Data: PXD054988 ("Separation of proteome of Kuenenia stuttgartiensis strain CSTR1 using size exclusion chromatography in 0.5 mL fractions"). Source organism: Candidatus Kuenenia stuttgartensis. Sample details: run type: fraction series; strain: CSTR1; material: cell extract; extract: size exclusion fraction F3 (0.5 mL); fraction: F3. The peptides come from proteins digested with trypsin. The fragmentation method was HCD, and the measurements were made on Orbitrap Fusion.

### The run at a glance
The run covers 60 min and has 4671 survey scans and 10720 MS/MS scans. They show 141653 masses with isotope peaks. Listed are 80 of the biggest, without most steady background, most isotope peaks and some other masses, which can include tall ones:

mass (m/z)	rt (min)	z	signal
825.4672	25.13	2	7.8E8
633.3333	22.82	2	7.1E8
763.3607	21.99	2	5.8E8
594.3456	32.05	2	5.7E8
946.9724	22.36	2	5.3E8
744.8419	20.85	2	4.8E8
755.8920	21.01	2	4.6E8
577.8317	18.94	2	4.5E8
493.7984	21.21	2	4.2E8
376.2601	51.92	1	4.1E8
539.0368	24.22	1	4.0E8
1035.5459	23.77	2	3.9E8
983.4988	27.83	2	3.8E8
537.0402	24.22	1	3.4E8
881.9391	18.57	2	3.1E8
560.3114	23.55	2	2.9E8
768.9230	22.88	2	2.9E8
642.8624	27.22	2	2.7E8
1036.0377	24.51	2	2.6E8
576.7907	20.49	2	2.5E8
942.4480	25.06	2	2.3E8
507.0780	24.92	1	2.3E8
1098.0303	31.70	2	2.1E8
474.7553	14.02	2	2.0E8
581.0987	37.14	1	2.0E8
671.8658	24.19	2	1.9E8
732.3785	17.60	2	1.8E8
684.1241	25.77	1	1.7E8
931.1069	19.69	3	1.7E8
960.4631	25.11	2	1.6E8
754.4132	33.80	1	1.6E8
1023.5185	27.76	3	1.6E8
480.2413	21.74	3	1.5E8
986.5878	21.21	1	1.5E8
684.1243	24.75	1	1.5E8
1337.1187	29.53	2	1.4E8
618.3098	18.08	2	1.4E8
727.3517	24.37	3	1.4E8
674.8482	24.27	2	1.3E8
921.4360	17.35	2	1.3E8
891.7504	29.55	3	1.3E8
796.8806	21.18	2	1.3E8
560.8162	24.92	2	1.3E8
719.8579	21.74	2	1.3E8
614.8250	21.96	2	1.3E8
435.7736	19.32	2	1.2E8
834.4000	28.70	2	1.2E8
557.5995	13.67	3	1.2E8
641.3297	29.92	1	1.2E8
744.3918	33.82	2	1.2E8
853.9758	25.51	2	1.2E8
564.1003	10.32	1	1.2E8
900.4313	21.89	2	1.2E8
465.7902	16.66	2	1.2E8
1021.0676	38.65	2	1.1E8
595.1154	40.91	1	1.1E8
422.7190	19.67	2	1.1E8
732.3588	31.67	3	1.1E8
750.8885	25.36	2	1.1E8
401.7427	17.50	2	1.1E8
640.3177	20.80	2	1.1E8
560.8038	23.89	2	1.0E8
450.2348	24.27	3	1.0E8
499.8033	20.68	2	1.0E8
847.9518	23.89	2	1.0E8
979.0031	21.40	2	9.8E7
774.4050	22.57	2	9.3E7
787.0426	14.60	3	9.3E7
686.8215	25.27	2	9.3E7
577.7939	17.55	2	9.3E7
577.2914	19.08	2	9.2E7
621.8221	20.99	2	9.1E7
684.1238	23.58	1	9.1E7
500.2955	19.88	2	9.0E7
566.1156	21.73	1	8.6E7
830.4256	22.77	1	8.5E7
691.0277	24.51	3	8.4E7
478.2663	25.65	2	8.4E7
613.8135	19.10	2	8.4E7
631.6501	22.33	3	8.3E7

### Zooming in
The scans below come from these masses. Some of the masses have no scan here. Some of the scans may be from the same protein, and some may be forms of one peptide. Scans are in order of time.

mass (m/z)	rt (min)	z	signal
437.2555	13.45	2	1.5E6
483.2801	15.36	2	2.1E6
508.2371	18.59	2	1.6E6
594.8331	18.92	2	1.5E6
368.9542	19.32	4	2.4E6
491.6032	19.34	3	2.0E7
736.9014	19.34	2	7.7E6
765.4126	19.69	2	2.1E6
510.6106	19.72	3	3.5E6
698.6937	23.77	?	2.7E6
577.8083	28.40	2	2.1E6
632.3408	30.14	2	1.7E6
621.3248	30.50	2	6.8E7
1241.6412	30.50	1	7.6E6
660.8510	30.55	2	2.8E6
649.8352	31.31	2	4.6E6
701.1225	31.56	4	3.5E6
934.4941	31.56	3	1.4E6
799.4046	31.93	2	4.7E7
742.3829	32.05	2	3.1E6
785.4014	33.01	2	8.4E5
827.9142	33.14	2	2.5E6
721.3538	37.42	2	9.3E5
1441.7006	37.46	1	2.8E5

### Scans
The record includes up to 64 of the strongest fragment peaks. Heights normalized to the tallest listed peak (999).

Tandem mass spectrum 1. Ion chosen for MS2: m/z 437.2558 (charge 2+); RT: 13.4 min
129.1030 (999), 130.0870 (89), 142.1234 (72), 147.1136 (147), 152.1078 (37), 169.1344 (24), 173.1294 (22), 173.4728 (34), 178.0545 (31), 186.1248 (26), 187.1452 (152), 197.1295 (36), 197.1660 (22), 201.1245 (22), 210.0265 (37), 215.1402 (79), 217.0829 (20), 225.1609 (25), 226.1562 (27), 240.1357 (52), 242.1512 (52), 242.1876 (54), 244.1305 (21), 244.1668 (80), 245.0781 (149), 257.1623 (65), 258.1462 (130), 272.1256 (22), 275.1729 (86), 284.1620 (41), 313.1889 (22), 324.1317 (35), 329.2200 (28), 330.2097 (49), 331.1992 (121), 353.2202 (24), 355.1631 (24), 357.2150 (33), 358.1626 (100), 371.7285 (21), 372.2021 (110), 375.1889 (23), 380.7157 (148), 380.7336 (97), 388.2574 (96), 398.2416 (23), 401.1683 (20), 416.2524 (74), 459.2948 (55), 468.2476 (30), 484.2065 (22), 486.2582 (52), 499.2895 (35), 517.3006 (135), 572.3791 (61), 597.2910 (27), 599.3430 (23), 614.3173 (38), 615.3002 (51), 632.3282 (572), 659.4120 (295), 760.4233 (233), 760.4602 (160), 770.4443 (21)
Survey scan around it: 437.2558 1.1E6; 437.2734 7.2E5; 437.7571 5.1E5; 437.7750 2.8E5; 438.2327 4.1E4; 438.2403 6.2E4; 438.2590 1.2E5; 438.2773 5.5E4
Assignments: [(147.1136, "y1 +K"), (275.1729, "y2 +Q"), (388.2574, "y3 +L"), (517.3006, "y4 +E"), (632.3282, "y5 +D"), (760.4233, "y6 +K"), (380.7157, "y6^2"), (242.1876, "b2 +LK"), (357.2150, "b3 +D"), (486.2582, "b4 +E"), (599.3430, "b5 +L"), (129.1030, "y1-18"), (130.0870, "y1-17"), (257.1623, "y2-18"), (258.1462, "y2-17"), (499.2895, "y4-18"), (614.3173, "y5-18"), (615.3002, "y5-17"), (372.2021, "y6-17^2"), (225.1609, "b2-17"), (468.2476, "b4-18"), (329.2200, "a3"), (358.1626, "int. DEL")]
ID: LKDELQK (confidence 0.99)

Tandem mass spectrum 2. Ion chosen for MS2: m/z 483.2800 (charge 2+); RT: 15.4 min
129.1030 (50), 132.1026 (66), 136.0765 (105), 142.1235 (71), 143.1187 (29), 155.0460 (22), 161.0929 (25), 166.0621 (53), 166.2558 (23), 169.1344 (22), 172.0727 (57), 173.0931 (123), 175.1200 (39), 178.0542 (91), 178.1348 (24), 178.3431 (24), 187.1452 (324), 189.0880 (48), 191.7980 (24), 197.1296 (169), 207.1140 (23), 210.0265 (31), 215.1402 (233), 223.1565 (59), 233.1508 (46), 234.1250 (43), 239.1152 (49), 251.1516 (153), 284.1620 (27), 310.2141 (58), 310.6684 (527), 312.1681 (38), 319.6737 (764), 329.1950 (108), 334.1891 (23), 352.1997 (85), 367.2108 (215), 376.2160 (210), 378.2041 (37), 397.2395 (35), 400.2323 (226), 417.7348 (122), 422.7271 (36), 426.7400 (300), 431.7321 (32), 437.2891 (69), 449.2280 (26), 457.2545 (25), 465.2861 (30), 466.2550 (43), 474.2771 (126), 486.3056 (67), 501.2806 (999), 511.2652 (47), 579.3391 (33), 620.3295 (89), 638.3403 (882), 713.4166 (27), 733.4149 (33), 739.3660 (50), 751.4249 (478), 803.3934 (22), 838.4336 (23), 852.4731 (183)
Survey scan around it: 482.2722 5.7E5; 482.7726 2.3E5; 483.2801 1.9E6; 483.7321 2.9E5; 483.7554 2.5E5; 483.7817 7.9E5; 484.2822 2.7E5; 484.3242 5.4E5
Assignments: [(173.0931, "y2 +PG"), (329.1950, "y3 +R"), (400.2323, "y4 +A"), (501.2806, "y5 +T"), (638.3403, "y6 +H"), (319.6737, "y6^2"), (751.4249, "y7 +L"), (376.2160, "y7^2"), (852.4731, "y8 +T"), (426.7400, "y8^2"), (215.1402, "b2 +IT"), (465.2861, "b4 +LH"), (397.2395, "b7^2 +TAR"), (312.1681, "y3-17"), (620.3295, "y6-18"), (310.6684, "y6-18^2"), (733.4149, "y7-18"), (367.2108, "y7-18^2"), (417.7348, "y8-18^2"), (197.1296, "b2-18"), (310.2141, "b3-18"), (187.1452, "a2"), (437.2891, "a4"), (474.2771, "parent-18^2"), (223.1565, "int. LH-28"), (239.1152, "int. HT"), (251.1516, "int. LH"), (334.1891, "int. TLH-18"), (352.1997, "int. TLH"), (466.2550, "int. HTAR")]
ID: ITLHTARPG (confidence 0.99)

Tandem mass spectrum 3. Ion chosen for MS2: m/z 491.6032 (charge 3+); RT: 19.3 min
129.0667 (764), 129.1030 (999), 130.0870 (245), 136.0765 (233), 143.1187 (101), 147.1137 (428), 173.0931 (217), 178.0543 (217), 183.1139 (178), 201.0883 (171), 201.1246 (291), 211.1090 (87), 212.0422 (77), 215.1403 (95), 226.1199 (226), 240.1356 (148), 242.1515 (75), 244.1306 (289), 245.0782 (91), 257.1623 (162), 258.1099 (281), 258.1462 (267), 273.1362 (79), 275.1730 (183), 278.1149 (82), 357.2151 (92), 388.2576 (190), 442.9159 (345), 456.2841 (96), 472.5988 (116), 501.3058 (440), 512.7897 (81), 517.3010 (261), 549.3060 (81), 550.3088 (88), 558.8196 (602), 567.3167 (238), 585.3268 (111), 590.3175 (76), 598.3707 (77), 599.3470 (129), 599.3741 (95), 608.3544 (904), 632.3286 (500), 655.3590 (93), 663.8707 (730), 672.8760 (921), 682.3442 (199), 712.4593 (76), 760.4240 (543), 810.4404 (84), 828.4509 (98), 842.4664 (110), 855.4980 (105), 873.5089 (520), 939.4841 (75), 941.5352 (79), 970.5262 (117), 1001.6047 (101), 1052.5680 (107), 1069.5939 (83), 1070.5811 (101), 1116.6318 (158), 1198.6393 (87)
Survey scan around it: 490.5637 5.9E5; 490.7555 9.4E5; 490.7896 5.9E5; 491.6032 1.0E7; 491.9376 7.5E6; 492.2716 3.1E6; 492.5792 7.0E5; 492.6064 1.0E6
Compared with scan 1, this peptide measures about 599.29 Da heavier. Shared peaks include scan 1's y1, y2, y3, y4, y5 and y6. Shifted by that mass: scan 1's b5 to 1198.6393 (b11 here).
Assignments: [(147.1137, "y1 +K"), (275.1730, "y2 +Q"), (388.2576, "y3 +L"), (517.3010, "y4 +E"), (632.3286, "y5 +D"), (760.4240, "y6 +K"), (873.5089, "y7 +L"), (1001.6047, "y8 +K"), (501.3058, "y8^2"), (1116.6318, "y9 +D"), (558.8196, "y9^2"), (608.3544, "y10^2 +V"), (672.8760, "y11^2 +E"), (472.5988, "y12^3 +A"), (129.0667, "b2 +GA"), (258.1099, "b3 +E"), (1198.6393, "b11"), (129.1030, "y1-18"), (130.0870, "y1-17"), (257.1623, "y2-18"), (258.1462, "y2-17"), (855.4980, "y7-18"), (550.3088, "y9-17^2"), (599.3470, "y10-18^2"), (663.8707, "y11-18^2"), (939.4841, "b9-17"), (173.0931, "int. AE-28"), (201.0883, "int. AE"), (242.1515, "int. LQ"), (244.1306, "int. DK"), (245.0782, "int. DE"), (357.2151, "int. DKL"), (456.2841, "int. VDKL")]
ID: GAEVDKLKDELQK (confidence 0.99)

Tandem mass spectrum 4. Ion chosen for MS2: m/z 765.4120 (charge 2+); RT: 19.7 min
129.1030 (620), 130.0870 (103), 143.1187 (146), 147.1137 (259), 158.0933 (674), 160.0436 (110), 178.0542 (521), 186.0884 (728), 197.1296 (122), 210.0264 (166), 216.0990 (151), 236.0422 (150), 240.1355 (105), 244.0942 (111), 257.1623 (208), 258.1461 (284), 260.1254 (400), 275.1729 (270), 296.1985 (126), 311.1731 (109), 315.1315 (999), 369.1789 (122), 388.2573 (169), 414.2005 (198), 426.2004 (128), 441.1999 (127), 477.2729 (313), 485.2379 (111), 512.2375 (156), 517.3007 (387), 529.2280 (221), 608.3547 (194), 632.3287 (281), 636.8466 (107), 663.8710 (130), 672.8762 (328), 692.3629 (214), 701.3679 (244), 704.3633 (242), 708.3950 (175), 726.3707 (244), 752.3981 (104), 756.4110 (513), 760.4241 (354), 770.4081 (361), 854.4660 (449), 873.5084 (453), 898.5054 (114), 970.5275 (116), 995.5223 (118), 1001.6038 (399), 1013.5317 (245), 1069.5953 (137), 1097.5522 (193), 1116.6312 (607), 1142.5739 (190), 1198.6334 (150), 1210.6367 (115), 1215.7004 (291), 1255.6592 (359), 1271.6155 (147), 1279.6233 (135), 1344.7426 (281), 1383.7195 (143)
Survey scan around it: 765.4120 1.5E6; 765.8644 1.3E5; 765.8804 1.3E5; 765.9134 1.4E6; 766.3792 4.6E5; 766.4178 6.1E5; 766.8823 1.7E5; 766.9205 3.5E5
Compared with scan 3, this peptide measures about 57.02 Da heavier. The peaks in common include scan 3's y4, y5, y6, y7, y8, y9, y10^2 and y11^2. Shifted by that mass: scan 3's b2 to 186.0884, b3 to 315.1315, b11 to 1255.6592.
Assignments: [(147.1137, "y1 +K"), (275.1729, "y2 +Q"), (388.2573, "y3 +L"), (517.3007, "y4 +E"), (632.3287, "y5 +D"), (760.4241, "y6 +K"), (873.5084, "y7 +L"), (1001.6038, "y8 +K"), (1116.6312, "y9 +D"), (1215.7004, "y10 +V"), (608.3547, "y10^2"), (1344.7426, "y11 +E"), (672.8762, "y11^2"), (708.3950, "y12^2 +A"), (186.0884, "b2 +[Carbamidomethyl]-GA"), (315.1315, "b3 +E"), (414.2005, "b4 +V"), (529.2280, "b5 +D"), (770.4081, "b7 +KL"), (898.5054, "b8 +K"), (1013.5317, "b9 +D"), (1142.5739, "b10 +E"), (1255.6592, "b11 +L"), (1383.7195, "b12 +Q"), (692.3629, "b12^2"), (129.1030, "y1-18"), (130.0870, "y1-17"), (257.1623, "y2-18"), (258.1461, "y2-17"), (663.8710, "y11-18^2"), (752.3981, "b7-18"), (995.5223, "b9-18"), (158.0933, "a2"), (756.4110, "parent-18^2")]
ID: [Carbamidomethyl]-GAEVDKLKDELQK (confidence 0.85)

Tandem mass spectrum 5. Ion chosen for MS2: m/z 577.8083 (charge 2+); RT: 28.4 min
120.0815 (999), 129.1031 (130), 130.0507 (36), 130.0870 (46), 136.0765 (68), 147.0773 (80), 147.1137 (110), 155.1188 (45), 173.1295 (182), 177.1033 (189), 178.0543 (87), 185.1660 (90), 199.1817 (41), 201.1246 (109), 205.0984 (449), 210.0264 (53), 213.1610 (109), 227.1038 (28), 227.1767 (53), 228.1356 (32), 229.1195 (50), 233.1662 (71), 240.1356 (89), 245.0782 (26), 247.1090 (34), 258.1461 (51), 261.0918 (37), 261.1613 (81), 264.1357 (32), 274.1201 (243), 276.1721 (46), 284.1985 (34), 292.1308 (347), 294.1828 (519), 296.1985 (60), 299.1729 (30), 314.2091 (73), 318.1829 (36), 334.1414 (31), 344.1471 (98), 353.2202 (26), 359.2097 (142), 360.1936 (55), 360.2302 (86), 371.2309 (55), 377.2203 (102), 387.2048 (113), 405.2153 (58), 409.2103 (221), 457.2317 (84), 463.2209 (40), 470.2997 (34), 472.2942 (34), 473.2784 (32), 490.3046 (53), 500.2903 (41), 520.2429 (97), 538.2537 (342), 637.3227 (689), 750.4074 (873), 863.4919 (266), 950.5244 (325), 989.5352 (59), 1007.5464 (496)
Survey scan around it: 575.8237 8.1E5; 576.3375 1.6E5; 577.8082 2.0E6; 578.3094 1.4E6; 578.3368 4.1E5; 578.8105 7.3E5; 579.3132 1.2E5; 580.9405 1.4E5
Assignments: [(147.1137, "y1 +K"), (294.1828, "y2 +F"), (409.2103, "y3 +D"), (538.2537, "y4 +E"), (637.3227, "y5 +V"), (750.4074, "y6 +L"), (863.4919, "y7 +L"), (950.5244, "y8 +S"), (1007.5464, "y9 +G"), (205.0984, "b2 +FG"), (292.1308, "b3 +S"), (405.2153, "b4 +L"), (129.1031, "y1-18"), (130.0870, "y1-17"), (276.1721, "y2-18"), (520.2429, "y4-18"), (989.5352, "y9-18"), (274.1201, "b3-18"), (387.2048, "b4-18"), (500.2903, "b5-18"), (177.1033, "a2"), (264.1357, "a3"), (377.2203, "a4"), (173.1295, "int. SL-28"), (185.1660, "int. LV-28"), (199.1817, "int. LL-28"), (201.1246, "int. SL"), (213.1610, "int. LV"), (227.1767, "int. LL"), (229.1195, "int. VE"), (240.1356, "int. GSL-18"), (245.0782, "int. ED"), (258.1461, "int. GSL"), (296.1985, "int. SLL-18"), (314.2091, "int. SLL"), (344.1471, "int. VED"), (371.2309, "int. GSLL"), (457.2317, "int. LVED"), (120.0815, "F immonium")]
ID: FGSLLVEDFK (confidence 0.99)

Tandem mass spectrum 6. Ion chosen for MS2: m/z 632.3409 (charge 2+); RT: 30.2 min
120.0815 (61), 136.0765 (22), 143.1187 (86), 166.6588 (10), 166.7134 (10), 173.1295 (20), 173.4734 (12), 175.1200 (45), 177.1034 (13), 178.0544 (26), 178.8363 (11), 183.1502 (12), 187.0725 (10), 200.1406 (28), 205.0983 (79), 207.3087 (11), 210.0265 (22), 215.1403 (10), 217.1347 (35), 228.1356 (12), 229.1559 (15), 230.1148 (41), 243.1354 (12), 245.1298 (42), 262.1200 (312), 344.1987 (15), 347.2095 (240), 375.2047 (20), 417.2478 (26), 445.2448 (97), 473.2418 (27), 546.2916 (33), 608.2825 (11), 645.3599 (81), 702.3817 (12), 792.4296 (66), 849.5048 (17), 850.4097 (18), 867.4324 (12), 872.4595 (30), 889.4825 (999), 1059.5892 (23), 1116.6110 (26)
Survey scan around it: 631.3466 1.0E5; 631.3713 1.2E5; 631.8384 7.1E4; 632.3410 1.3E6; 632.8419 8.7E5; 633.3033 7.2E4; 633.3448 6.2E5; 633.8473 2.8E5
Assignments: [(175.1200, "y1 +R"), (417.2478, "y3 +IE"), (546.2916, "y4 +E"), (645.3599, "y5 +V"), (792.4296, "y6 +F"), (889.4825, "y7 +P"), (445.2448, "y7^2"), (1059.5892, "y9 +GI"), (1116.6110, "y10 +G"), (205.0983, "b2 +FG"), (262.1200, "b3 +G"), (375.2047, "b4 +I"), (872.4595, "y7-17"), (177.1034, "a2"), (347.2095, "a4"), (215.1403, "int. EI-28"), (217.1347, "int. PF-28"), (228.1356, "int. GGI"), (243.1354, "int. EI"), (245.1298, "int. PF"), (344.1987, "int. PFV"), (473.2418, "int. PFVE"), (120.0815, "F immonium")]
ID: FGGIPFVEIER (confidence 0.99)

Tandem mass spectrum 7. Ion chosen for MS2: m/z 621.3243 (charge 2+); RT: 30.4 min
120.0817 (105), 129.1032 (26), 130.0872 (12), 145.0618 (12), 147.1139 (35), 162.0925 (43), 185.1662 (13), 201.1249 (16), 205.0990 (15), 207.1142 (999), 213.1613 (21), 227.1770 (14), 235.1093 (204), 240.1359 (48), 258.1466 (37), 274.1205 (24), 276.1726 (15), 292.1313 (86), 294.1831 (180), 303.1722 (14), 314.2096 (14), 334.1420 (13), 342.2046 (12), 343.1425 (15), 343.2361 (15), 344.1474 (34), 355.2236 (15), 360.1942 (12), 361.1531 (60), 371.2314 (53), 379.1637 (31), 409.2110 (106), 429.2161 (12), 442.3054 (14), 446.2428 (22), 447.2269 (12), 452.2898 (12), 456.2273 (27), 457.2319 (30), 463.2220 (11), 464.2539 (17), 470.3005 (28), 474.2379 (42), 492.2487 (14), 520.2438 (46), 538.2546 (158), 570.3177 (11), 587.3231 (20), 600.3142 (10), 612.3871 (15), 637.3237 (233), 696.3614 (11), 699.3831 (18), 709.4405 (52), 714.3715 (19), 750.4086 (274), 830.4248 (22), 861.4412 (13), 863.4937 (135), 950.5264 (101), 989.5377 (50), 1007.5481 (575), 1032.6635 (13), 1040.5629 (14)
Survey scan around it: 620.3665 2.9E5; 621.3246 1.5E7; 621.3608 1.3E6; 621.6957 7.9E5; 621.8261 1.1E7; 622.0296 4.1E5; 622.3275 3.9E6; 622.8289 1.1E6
Against scan 5, the neutral mass is about 87.03 Da heavier. Recurring here: scan 5's y2, y3, y4, y5, y6, y7, y8 and y9. Shifted by that mass: that scan's b2 to 292.1313 (b3 here), b3 to 379.1637 (b4 here), b4 to 492.2487 (b5 here).
Assignments: [(147.1139, "y1 +K"), (294.1831, "y2 +F"), (409.2110, "y3 +D"), (538.2546, "y4 +E"), (637.3237, "y5 +V"), (750.4086, "y6 +L"), (863.4937, "y7 +L"), (950.5264, "y8 +S"), (1007.5481, "y9 +G"), (235.1093, "b2 +SF"), (292.1313, "b3 +G"), (379.1637, "b4 +S"), (492.2487, "b5 +L"), (129.1032, "y1-18"), (130.0872, "y1-17"), (276.1726, "y2-18"), (520.2438, "y4-18"), (989.5377, "y9-18"), (274.1205, "b3-18"), (361.1531, "b4-18"), (474.2379, "b5-18"), (587.3231, "b6-18"), (207.1142, "a2"), (464.2539, "a5"), (145.0618, "int. GS"), (185.1662, "int. LV-28"), (201.1249, "int. SL"), (205.0990, "int. FG"), (213.1613, "int. LV"), (227.1770, "int. LL"), (240.1359, "int. GSL-18"), (258.1466, "int. GSL"), (314.2096, "int. SLL"), (342.2046, "int. LVE"), (344.1474, "int. VED"), (371.2314, "int. GSLL"), (457.2319, "int. LVED"), (120.0817, "F immonium")]
ID: SFGSLLVEDFK (confidence 0.99)

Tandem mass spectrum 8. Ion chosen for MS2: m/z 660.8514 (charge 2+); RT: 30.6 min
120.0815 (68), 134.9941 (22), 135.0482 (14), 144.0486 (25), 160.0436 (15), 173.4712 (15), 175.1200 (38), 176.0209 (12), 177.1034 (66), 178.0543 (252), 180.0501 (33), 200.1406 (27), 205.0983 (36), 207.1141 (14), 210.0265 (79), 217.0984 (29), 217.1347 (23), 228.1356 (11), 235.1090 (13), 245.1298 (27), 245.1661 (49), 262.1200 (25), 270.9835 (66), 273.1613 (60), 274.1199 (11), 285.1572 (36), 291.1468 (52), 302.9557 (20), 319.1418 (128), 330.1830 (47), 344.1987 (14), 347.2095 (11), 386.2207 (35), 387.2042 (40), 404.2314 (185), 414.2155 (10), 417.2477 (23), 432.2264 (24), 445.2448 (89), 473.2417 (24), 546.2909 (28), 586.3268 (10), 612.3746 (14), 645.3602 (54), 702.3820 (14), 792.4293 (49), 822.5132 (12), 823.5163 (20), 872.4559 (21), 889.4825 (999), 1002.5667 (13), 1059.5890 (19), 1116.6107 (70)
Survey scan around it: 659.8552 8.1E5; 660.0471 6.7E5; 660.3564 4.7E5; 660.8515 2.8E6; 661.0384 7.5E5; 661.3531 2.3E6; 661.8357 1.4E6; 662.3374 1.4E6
Compared with scan 6, the neutral mass is about 57.02 Da heavier. Shared peaks include scan 6's y3, y4, y5, y6, y7, y7^2, y9 and y10. Shifted by that mass: scan 6's b2 to 262.1200 (b3 here), b3 to 319.1418 (b4 here), b4 to 432.2264 (b5 here).
Assignments: [(175.1200, "y1 +R"), (417.2477, "y3 +IE"), (546.2909, "y4 +E"), (645.3602, "y5 +V"), (792.4293, "y6 +F"), (889.4825, "y7 +P"), (445.2448, "y7^2"), (1002.5667, "y8 +I"), (1059.5890, "y9 +G"), (1116.6107, "y10 +G"), (205.0983, "b2 +GF"), (262.1200, "b3 +G"), (319.1418, "b4 +G"), (432.2264, "b5 +I"), (872.4559, "y7-17"), (414.2155, "b5-18"), (177.1034, "a2"), (291.1468, "a4"), (404.2314, "a5"), (217.1347, "int. PF-28"), (228.1356, "int. GGI"), (245.1298, "int. PF"), (344.1987, "int. PFV"), (473.2417, "int. PFVE"), (586.3268, "int. PFVEI"), (120.0815, "F immonium")]
ID: GFGGIPFVEIER (confidence 0.99)

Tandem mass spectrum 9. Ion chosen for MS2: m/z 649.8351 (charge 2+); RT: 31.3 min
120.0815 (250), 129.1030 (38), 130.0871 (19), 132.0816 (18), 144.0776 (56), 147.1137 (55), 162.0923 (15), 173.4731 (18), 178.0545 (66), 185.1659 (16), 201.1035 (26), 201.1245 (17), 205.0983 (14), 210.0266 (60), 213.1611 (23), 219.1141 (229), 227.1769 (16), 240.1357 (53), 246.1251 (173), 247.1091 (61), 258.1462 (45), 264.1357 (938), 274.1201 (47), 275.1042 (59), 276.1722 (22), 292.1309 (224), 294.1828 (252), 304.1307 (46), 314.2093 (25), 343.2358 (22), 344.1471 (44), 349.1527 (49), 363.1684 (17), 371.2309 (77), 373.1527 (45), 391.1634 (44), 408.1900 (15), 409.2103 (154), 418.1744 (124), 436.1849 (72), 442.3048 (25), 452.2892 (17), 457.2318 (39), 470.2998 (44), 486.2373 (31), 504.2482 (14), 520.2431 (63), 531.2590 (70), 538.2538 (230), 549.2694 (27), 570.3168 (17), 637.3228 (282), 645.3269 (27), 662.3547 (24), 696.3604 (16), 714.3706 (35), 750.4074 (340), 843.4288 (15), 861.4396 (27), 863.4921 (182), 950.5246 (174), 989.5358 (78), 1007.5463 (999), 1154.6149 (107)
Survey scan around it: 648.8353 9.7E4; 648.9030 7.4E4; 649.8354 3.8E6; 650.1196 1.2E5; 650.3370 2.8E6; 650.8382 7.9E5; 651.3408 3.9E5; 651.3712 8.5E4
Against scan 7, the neutral mass is about 57.02 Da heavier. Recurring here: scan 7's y2, y3, y4, y5, y6, y7, y8 and y9. Shifted by that mass: that scan's b2 to 292.1309, b3 to 349.1527, b4 to 436.1849, b5 to 549.2694.
Assignments: [(147.1137, "y1 +K"), (294.1828, "y2 +F"), (409.2103, "y3 +D"), (538.2538, "y4 +E"), (637.3228, "y5 +V"), (750.4074, "y6 +L"), (863.4921, "y7 +L"), (950.5246, "y8 +S"), (1007.5463, "y9 +G"), (1154.6149, "y10 +F"), (292.1309, "b2 +[Carbamidomethyl]-SF"), (349.1527, "b3 +G"), (436.1849, "b4 +S"), (549.2694, "b5 +L"), (662.3547, "b6 +L"), (129.1030, "y1-18"), (130.0871, "y1-17"), (276.1722, "y2-18"), (520.2431, "y4-18"), (989.5358, "y9-18"), (274.1201, "b2-18"), (418.1744, "b4-18"), (531.2590, "b5-18"), (264.1357, "a2"), (408.1900, "a4"), (185.1659, "int. LV-28"), (201.1245, "int. SL"), (205.0983, "int. FG"), (213.1611, "int. LV"), (227.1769, "int. LL"), (240.1357, "int. GSL-18"), (258.1462, "int. GSL"), (314.2093, "int. SLL"), (344.1471, "int. VED"), (371.2309, "int. GSLL"), (457.2318, "int. LVED"), (120.0815, "F immonium")]
ID: [Carbamidomethyl]-SFGSLLVEDFK (confidence 0.65)

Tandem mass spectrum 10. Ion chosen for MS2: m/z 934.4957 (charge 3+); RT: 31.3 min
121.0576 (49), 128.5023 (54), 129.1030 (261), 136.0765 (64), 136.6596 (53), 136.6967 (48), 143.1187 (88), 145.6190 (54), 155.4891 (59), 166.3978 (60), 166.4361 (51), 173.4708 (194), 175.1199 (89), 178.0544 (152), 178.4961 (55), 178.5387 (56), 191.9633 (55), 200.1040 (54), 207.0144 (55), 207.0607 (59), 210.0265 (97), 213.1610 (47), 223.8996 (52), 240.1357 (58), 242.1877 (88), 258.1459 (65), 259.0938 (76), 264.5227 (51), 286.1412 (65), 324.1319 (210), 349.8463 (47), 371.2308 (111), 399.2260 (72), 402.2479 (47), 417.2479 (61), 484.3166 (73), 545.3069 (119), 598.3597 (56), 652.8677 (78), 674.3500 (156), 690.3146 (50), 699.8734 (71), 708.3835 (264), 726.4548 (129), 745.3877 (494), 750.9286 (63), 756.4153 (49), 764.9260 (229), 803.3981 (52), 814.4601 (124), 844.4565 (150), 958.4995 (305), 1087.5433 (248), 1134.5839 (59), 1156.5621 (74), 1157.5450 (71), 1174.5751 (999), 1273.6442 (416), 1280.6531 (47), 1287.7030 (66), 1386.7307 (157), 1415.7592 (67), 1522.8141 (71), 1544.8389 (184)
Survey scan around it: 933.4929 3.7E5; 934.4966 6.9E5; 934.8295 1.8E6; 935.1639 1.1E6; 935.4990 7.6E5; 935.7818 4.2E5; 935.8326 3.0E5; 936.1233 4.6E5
Assignments: [(175.1199, "y1 +R"), (417.2479, "y3 +LE"), (545.3069, "y4 +Q"), (674.3500, "y5 +E"), (745.3877, "y6 +A"), (844.4565, "y7 +V"), (958.4995, "y8 +N"), (1087.5433, "y9 +E"), (1174.5751, "y10 +S"), (1273.6442, "y11 +V"), (1386.7307, "y12 +L"), (1280.6531, "y22^2"), (242.1877, "b2 +IK"), (371.2308, "b3 +E"), (484.3166, "b4 +I"), (598.3597, "b5 +N"), (726.4548, "b6 +K"), (1287.7030, "b11"), (1415.7592, "b12 +Q"), (708.3835, "b12^2"), (764.9260, "b13^2 +L"), (814.4601, "b14^2 +V"), (1156.5621, "y10-18"), (1157.5450, "y10-17"), (699.8734, "b12-17^2"), (756.4153, "b13-17^2"), (200.1040, "int. AQ"), (213.1610, "int. LV"), (240.1357, "int. KE-18"), (258.1459, "int. KE"), (690.3146, "int. PETYAQ"), (136.0765, "Y immonium")]
ID: IKEINKPETYAQLVSENVAEQLER (confidence 0.99)

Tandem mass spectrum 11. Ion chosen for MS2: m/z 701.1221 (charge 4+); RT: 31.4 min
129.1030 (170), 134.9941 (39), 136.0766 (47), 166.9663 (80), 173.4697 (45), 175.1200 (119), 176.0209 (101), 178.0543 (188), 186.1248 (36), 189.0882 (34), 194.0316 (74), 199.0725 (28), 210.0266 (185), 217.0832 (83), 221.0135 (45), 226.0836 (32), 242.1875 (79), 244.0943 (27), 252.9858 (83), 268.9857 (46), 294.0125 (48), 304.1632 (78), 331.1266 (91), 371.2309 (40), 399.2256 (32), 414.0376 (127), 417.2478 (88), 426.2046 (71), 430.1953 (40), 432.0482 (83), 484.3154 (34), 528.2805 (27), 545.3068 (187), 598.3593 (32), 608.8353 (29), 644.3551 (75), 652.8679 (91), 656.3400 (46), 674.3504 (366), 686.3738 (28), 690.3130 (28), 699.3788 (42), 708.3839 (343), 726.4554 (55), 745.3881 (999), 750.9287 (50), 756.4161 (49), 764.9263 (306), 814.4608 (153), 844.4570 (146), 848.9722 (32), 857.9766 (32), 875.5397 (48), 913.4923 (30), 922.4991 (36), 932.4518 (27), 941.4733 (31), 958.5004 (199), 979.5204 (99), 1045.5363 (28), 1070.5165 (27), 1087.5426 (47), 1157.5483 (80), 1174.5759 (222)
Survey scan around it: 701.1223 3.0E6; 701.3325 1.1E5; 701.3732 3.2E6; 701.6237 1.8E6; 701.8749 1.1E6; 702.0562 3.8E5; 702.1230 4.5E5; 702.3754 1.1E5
The same neutral mass as scan 10, in a different charge state and at about the same time. Recurring here: scan 10's y3, y4, y5, y6, y7, y8, y9 and y10.
Assignments: [(175.1200, "y1 +R"), (304.1632, "y2 +E"), (417.2478, "y3 +L"), (545.3068, "y4 +Q"), (674.3504, "y5 +E"), (745.3881, "y6 +A"), (844.4570, "y7 +V"), (958.5004, "y8 +N"), (1087.5426, "y9 +E"), (1174.5759, "y10 +S"), (242.1875, "b2 +IK"), (371.2309, "b3 +E"), (484.3154, "b4 +I"), (598.3593, "b5 +N"), (726.4554, "b6 +K"), (608.8353, "b10^2"), (644.3551, "b11^2 +A"), (708.3839, "b12^2 +Q"), (764.9263, "b13^2 +L"), (814.4608, "b14^2 +V"), (857.9766, "b15^2 +S"), (922.4991, "b16^2 +E"), (979.5204, "b17^2 +N"), (686.3738, "b18^3 +V"), (528.2805, "y4-17"), (656.3400, "y5-18"), (941.4733, "y8-17"), (1070.5165, "y9-17"), (1157.5483, "y10-17"), (699.3788, "b12-18^2"), (756.4161, "b13-17^2"), (848.9722, "b15-18^2"), (913.4923, "b16-18^2"), (189.0882, "int. SE-28"), (199.0725, "int. SE-18"), (217.0832, "int. SE"), (226.0836, "int. EN-18"), (244.0943, "int. EN"), (331.1266, "int. SEN"), (430.1953, "int. VSEN"), (690.3130, "int. PETYAQ"), (136.0766, "Y immonium")]
ID: IKEINKPETYAQLVSENVAEQLER (confidence 0.98)

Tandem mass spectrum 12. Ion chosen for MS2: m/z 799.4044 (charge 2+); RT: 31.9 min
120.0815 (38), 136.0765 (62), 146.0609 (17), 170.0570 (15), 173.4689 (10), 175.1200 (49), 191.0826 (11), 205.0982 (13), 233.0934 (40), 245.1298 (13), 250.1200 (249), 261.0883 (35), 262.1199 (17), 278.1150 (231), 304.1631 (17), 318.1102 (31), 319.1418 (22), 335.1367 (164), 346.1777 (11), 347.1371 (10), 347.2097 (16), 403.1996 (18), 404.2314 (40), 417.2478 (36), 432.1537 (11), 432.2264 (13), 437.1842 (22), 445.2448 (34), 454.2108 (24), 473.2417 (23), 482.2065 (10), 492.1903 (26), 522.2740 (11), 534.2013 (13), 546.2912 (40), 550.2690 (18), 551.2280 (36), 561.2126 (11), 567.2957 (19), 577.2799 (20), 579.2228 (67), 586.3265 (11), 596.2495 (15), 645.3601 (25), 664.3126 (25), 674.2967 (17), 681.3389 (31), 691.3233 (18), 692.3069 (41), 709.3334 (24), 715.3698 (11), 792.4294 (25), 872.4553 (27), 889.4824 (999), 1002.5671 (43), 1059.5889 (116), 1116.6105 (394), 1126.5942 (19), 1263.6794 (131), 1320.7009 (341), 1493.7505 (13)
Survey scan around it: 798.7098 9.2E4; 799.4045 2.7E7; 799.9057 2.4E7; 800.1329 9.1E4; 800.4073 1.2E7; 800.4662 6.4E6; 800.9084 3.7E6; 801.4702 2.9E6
Against scan 8, the neutral mass is about 277.11 Da heavier. Recurring here: that scan's y4, y5, y6, y7, y7^2, y8, y9 and y10. Moved by the same mass: that scan's b2 to 482.2065 (b4 here), b4 to 596.2495 (b6 here), b5 to 709.3334 (b7 here).
Assignments: [(175.1200, "y1 +R"), (304.1631, "y2 +E"), (417.2478, "y3 +I"), (546.2912, "y4 +E"), (645.3601, "y5 +V"), (792.4294, "y6 +F"), (889.4824, "y7 +P"), (445.2448, "y7^2"), (1002.5671, "y8 +I"), (1059.5889, "y9 +G"), (1116.6105, "y10 +G"), (1263.6794, "y11 +F"), (1320.7009, "y12 +G"), (278.1150, "b2 +NY"), (335.1367, "b3 +G"), (482.2065, "b4 +F"), (596.2495, "b6 +GG"), (709.3334, "b7 +I"), (872.4553, "y7-17"), (261.0883, "b2-17"), (318.1102, "b3-17"), (579.2228, "b6-17"), (691.3233, "b7-18"), (692.3069, "b7-17"), (250.1200, "a2"), (454.2108, "a4"), (681.3389, "a7"), (205.0982, "int. GF"), (245.1298, "int. PF"), (262.1199, "int. GFG"), (319.1418, "int. GFGG"), (473.2417, "int. PFVE"), (586.3265, "int. PFVEI"), (715.3698, "int. PFVEIE"), (120.0815, "F immonium"), (136.0765, "Y immonium")]
ID: NYGFGGIPFVEIER (confidence 0.99)

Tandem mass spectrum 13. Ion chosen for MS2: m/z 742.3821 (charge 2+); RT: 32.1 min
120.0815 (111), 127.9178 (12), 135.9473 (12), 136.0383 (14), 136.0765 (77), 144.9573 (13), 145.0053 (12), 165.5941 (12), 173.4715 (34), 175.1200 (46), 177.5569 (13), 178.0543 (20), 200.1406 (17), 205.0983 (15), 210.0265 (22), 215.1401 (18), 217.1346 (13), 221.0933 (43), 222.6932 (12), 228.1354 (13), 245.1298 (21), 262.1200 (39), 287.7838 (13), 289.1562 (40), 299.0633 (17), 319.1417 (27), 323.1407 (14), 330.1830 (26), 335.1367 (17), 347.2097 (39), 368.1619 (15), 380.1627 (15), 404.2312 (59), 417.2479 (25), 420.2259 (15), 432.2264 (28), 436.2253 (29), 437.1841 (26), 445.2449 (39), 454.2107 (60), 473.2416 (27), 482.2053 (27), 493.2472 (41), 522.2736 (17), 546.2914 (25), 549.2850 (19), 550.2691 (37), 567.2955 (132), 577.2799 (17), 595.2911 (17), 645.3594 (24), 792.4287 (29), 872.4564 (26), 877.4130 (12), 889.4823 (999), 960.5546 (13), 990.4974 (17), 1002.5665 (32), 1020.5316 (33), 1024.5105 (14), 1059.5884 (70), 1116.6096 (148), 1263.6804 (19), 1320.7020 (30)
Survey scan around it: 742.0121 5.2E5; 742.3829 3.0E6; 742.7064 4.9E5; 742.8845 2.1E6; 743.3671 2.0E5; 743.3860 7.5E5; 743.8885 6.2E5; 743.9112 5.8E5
Compared with scan 12, this peptide measures about 114.04 Da lighter. The peaks in common include that scan's y6, y7, y7^2, y8, y9, y10, y11 and y12. Shifted by that mass: that scan's b3 to 221.0933 (b2 here), b4 to 368.1619 (b3 here), b6 to 482.2053 (b5 here), b7 to 595.2911 (b6 here).
Assignments: [(175.1200, "y1 +R"), (417.2479, "y3 +IE"), (546.2914, "y4 +E"), (645.3594, "y5 +V"), (792.4287, "y6 +F"), (889.4823, "y7 +P"), (445.2449, "y7^2"), (1002.5665, "y8 +I"), (1059.5884, "y9 +G"), (1116.6096, "y10 +G"), (1263.6804, "y11 +F"), (1320.7020, "y12 +G"), (221.0933, "b2 +YG"), (368.1619, "b3 +F"), (482.2053, "b5 +GG"), (595.2911, "b6 +I"), (872.4564, "y7-17"), (577.2799, "b6-18"), (454.2107, "a5"), (567.2955, "a6"), (205.0983, "int. GF"), (217.1346, "int. PF-28"), (228.1354, "int. GGI"), (245.1298, "int. PF"), (262.1200, "int. GFG"), (319.1417, "int. GFGG"), (473.2416, "int. PFVE"), (120.0815, "F immonium"), (136.0765, "Y immonium")]
ID: YGFGGIPFVEIER (confidence 0.99)

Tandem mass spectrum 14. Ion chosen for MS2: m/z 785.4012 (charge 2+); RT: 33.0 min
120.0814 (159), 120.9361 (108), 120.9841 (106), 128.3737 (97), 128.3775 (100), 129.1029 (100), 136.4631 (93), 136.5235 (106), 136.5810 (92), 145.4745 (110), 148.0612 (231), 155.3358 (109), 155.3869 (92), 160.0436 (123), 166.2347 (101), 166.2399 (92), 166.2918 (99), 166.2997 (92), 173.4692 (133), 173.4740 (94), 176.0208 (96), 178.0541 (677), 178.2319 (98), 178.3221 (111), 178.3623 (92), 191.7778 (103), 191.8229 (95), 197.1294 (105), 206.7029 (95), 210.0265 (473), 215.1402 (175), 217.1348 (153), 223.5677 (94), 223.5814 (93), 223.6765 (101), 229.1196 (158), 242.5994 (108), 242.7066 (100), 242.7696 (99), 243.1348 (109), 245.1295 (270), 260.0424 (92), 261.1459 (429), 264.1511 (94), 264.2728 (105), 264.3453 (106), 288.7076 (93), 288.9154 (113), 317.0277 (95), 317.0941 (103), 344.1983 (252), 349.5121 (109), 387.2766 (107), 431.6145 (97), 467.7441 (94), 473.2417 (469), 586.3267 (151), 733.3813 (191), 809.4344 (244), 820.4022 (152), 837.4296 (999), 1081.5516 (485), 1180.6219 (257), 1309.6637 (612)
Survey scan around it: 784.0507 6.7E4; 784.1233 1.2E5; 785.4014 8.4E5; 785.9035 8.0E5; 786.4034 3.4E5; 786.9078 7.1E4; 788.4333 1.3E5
Assignments: [(148.0612, "y1 +E"), (261.1459, "y2 +I"), (733.3813, "y6"), (837.4296, "b8"), (467.7441, "b9^2 +P"), (1081.5516, "b10 +F"), (1180.6219, "b11 +V"), (1309.6637, "b12 +E"), (243.1348, "y2-18"), (820.4022, "b8-17"), (809.4344, "a8"), (344.1983, "int. PFV"), (473.2417, "int. PFVE"), (586.3267, "int. PFVEI"), (120.0814, "F immonium")]
ID: KNYGFGGIPFVEIE (confidence 0.90)

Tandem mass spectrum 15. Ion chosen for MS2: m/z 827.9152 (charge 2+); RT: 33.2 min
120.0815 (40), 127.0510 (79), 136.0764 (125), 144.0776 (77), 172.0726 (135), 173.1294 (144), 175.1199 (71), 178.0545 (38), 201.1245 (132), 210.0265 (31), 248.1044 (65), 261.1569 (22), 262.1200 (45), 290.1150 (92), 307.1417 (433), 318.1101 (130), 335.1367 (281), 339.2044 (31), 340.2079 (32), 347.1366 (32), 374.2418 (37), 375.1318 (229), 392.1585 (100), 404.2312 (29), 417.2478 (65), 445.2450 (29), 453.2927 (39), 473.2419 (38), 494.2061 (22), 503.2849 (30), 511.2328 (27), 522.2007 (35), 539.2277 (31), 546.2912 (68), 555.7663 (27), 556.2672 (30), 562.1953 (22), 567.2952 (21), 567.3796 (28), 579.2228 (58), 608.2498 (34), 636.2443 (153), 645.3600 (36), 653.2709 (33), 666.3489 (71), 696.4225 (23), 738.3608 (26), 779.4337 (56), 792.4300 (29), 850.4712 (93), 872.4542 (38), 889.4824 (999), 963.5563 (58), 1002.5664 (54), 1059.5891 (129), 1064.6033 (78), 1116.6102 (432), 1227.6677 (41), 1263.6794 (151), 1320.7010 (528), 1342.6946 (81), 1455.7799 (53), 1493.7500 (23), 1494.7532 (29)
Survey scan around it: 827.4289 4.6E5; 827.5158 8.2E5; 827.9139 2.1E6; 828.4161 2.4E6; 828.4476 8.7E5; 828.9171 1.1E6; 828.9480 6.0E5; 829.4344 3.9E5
Assignments: nothing assigned
ID: no peptide assigned

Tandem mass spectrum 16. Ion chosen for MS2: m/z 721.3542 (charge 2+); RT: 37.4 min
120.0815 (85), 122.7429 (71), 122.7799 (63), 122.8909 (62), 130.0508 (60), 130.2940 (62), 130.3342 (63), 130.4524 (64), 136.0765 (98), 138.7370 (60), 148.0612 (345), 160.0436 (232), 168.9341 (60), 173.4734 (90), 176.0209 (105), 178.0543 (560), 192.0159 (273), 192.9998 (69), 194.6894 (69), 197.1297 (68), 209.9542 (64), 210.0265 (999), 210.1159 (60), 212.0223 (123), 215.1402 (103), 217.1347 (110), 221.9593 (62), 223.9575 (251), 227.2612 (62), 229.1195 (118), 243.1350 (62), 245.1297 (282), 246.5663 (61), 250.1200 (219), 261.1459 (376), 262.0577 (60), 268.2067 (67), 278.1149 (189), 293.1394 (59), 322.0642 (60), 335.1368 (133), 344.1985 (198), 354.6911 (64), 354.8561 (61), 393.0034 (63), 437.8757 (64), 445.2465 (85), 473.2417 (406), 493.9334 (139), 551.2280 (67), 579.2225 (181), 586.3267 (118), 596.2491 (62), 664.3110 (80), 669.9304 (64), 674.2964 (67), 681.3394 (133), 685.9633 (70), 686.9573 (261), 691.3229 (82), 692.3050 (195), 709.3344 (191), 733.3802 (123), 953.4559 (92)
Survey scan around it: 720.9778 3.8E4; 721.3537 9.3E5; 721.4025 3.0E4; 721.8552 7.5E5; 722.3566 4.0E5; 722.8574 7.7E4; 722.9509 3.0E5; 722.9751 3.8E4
Against scan 14, the neutral mass is about 128.09 Da lighter. The peaks in common include scan 14's y1, y2 and y6. Shifted by that mass: scan 14's b8 to 709.3344 (b7 here), b10 to 953.4559 (b9 here).
Assignments: [(148.0612, "y1 +E"), (261.1459, "y2 +I"), (733.3802, "y6"), (278.1149, "b2 +NY"), (335.1368, "b3 +G"), (596.2491, "b6 +FGG"), (709.3344, "b7 +I"), (953.4559, "b9 +PF"), (130.0508, "y1-18"), (243.1350, "y2-18"), (579.2225, "b6-17"), (691.3229, "b7-18"), (692.3050, "b7-17"), (250.1200, "a2"), (681.3394, "a7"), (344.1985, "int. PFV"), (473.2417, "int. PFVE"), (586.3267, "int. PFVEI"), (120.0815, "F immonium"), (136.0765, "Y immonium")]
ID: NYGFGGIPFVEIE (confidence 0.99)

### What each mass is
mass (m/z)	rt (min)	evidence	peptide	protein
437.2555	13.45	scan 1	LKDELQK	rpsC
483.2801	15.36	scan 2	ITLHTARPG	rpsC
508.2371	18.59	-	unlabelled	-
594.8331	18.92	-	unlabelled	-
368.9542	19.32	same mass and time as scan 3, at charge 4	GAEVDKLKDELQK	rpsC
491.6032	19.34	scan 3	GAEVDKLKDELQK	rpsC
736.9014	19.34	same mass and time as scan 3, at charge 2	GAEVDKLKDELQK	rpsC
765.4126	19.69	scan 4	[Carbamidomethyl]-GAEVDKLKDELQK	rpsC
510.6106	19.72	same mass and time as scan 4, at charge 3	[Carbamidomethyl]-GAEVDKLKDELQK	rpsC
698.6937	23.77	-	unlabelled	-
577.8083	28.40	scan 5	FGSLLVEDFK	rpsC
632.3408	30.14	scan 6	FGGIPFVEIER	rpsC
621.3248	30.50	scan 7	SFGSLLVEDFK	rpsC
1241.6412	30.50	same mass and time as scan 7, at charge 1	SFGSLLVEDFK	rpsC
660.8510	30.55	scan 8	GFGGIPFVEIER	rpsC
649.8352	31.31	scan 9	[Carbamidomethyl]-SFGSLLVEDFK (uncertain)	rpsC, if the peptide is right
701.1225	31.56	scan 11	IKEINKPETYAQLVSENVAEQLER	rpsC
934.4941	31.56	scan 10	IKEINKPETYAQLVSENVAEQLER	rpsC
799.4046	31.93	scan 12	NYGFGGIPFVEIER	rpsC
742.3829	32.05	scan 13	YGFGGIPFVEIER	rpsC
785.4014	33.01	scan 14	KNYGFGGIPFVEIE	rpsC
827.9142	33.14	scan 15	unlabelled	-
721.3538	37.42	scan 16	NYGFGGIPFVEIE	rpsC
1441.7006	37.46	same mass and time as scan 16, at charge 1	NYGFGGIPFVEIE	rpsC

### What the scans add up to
- Scans 1, 2, 3, 4, 5, 6, 7, 8, 10, 11, 12, 13, 14 and 16: 12 peptides of Small ribosomal subunit protein uS3 (rpsC, Q1Q151, Kuenenia stuttgartiensis). These scans cover residues 28-38, 45-59, 66-74, 81-93 and 103-126 of its 219 residues. Scan 9 may belong here too.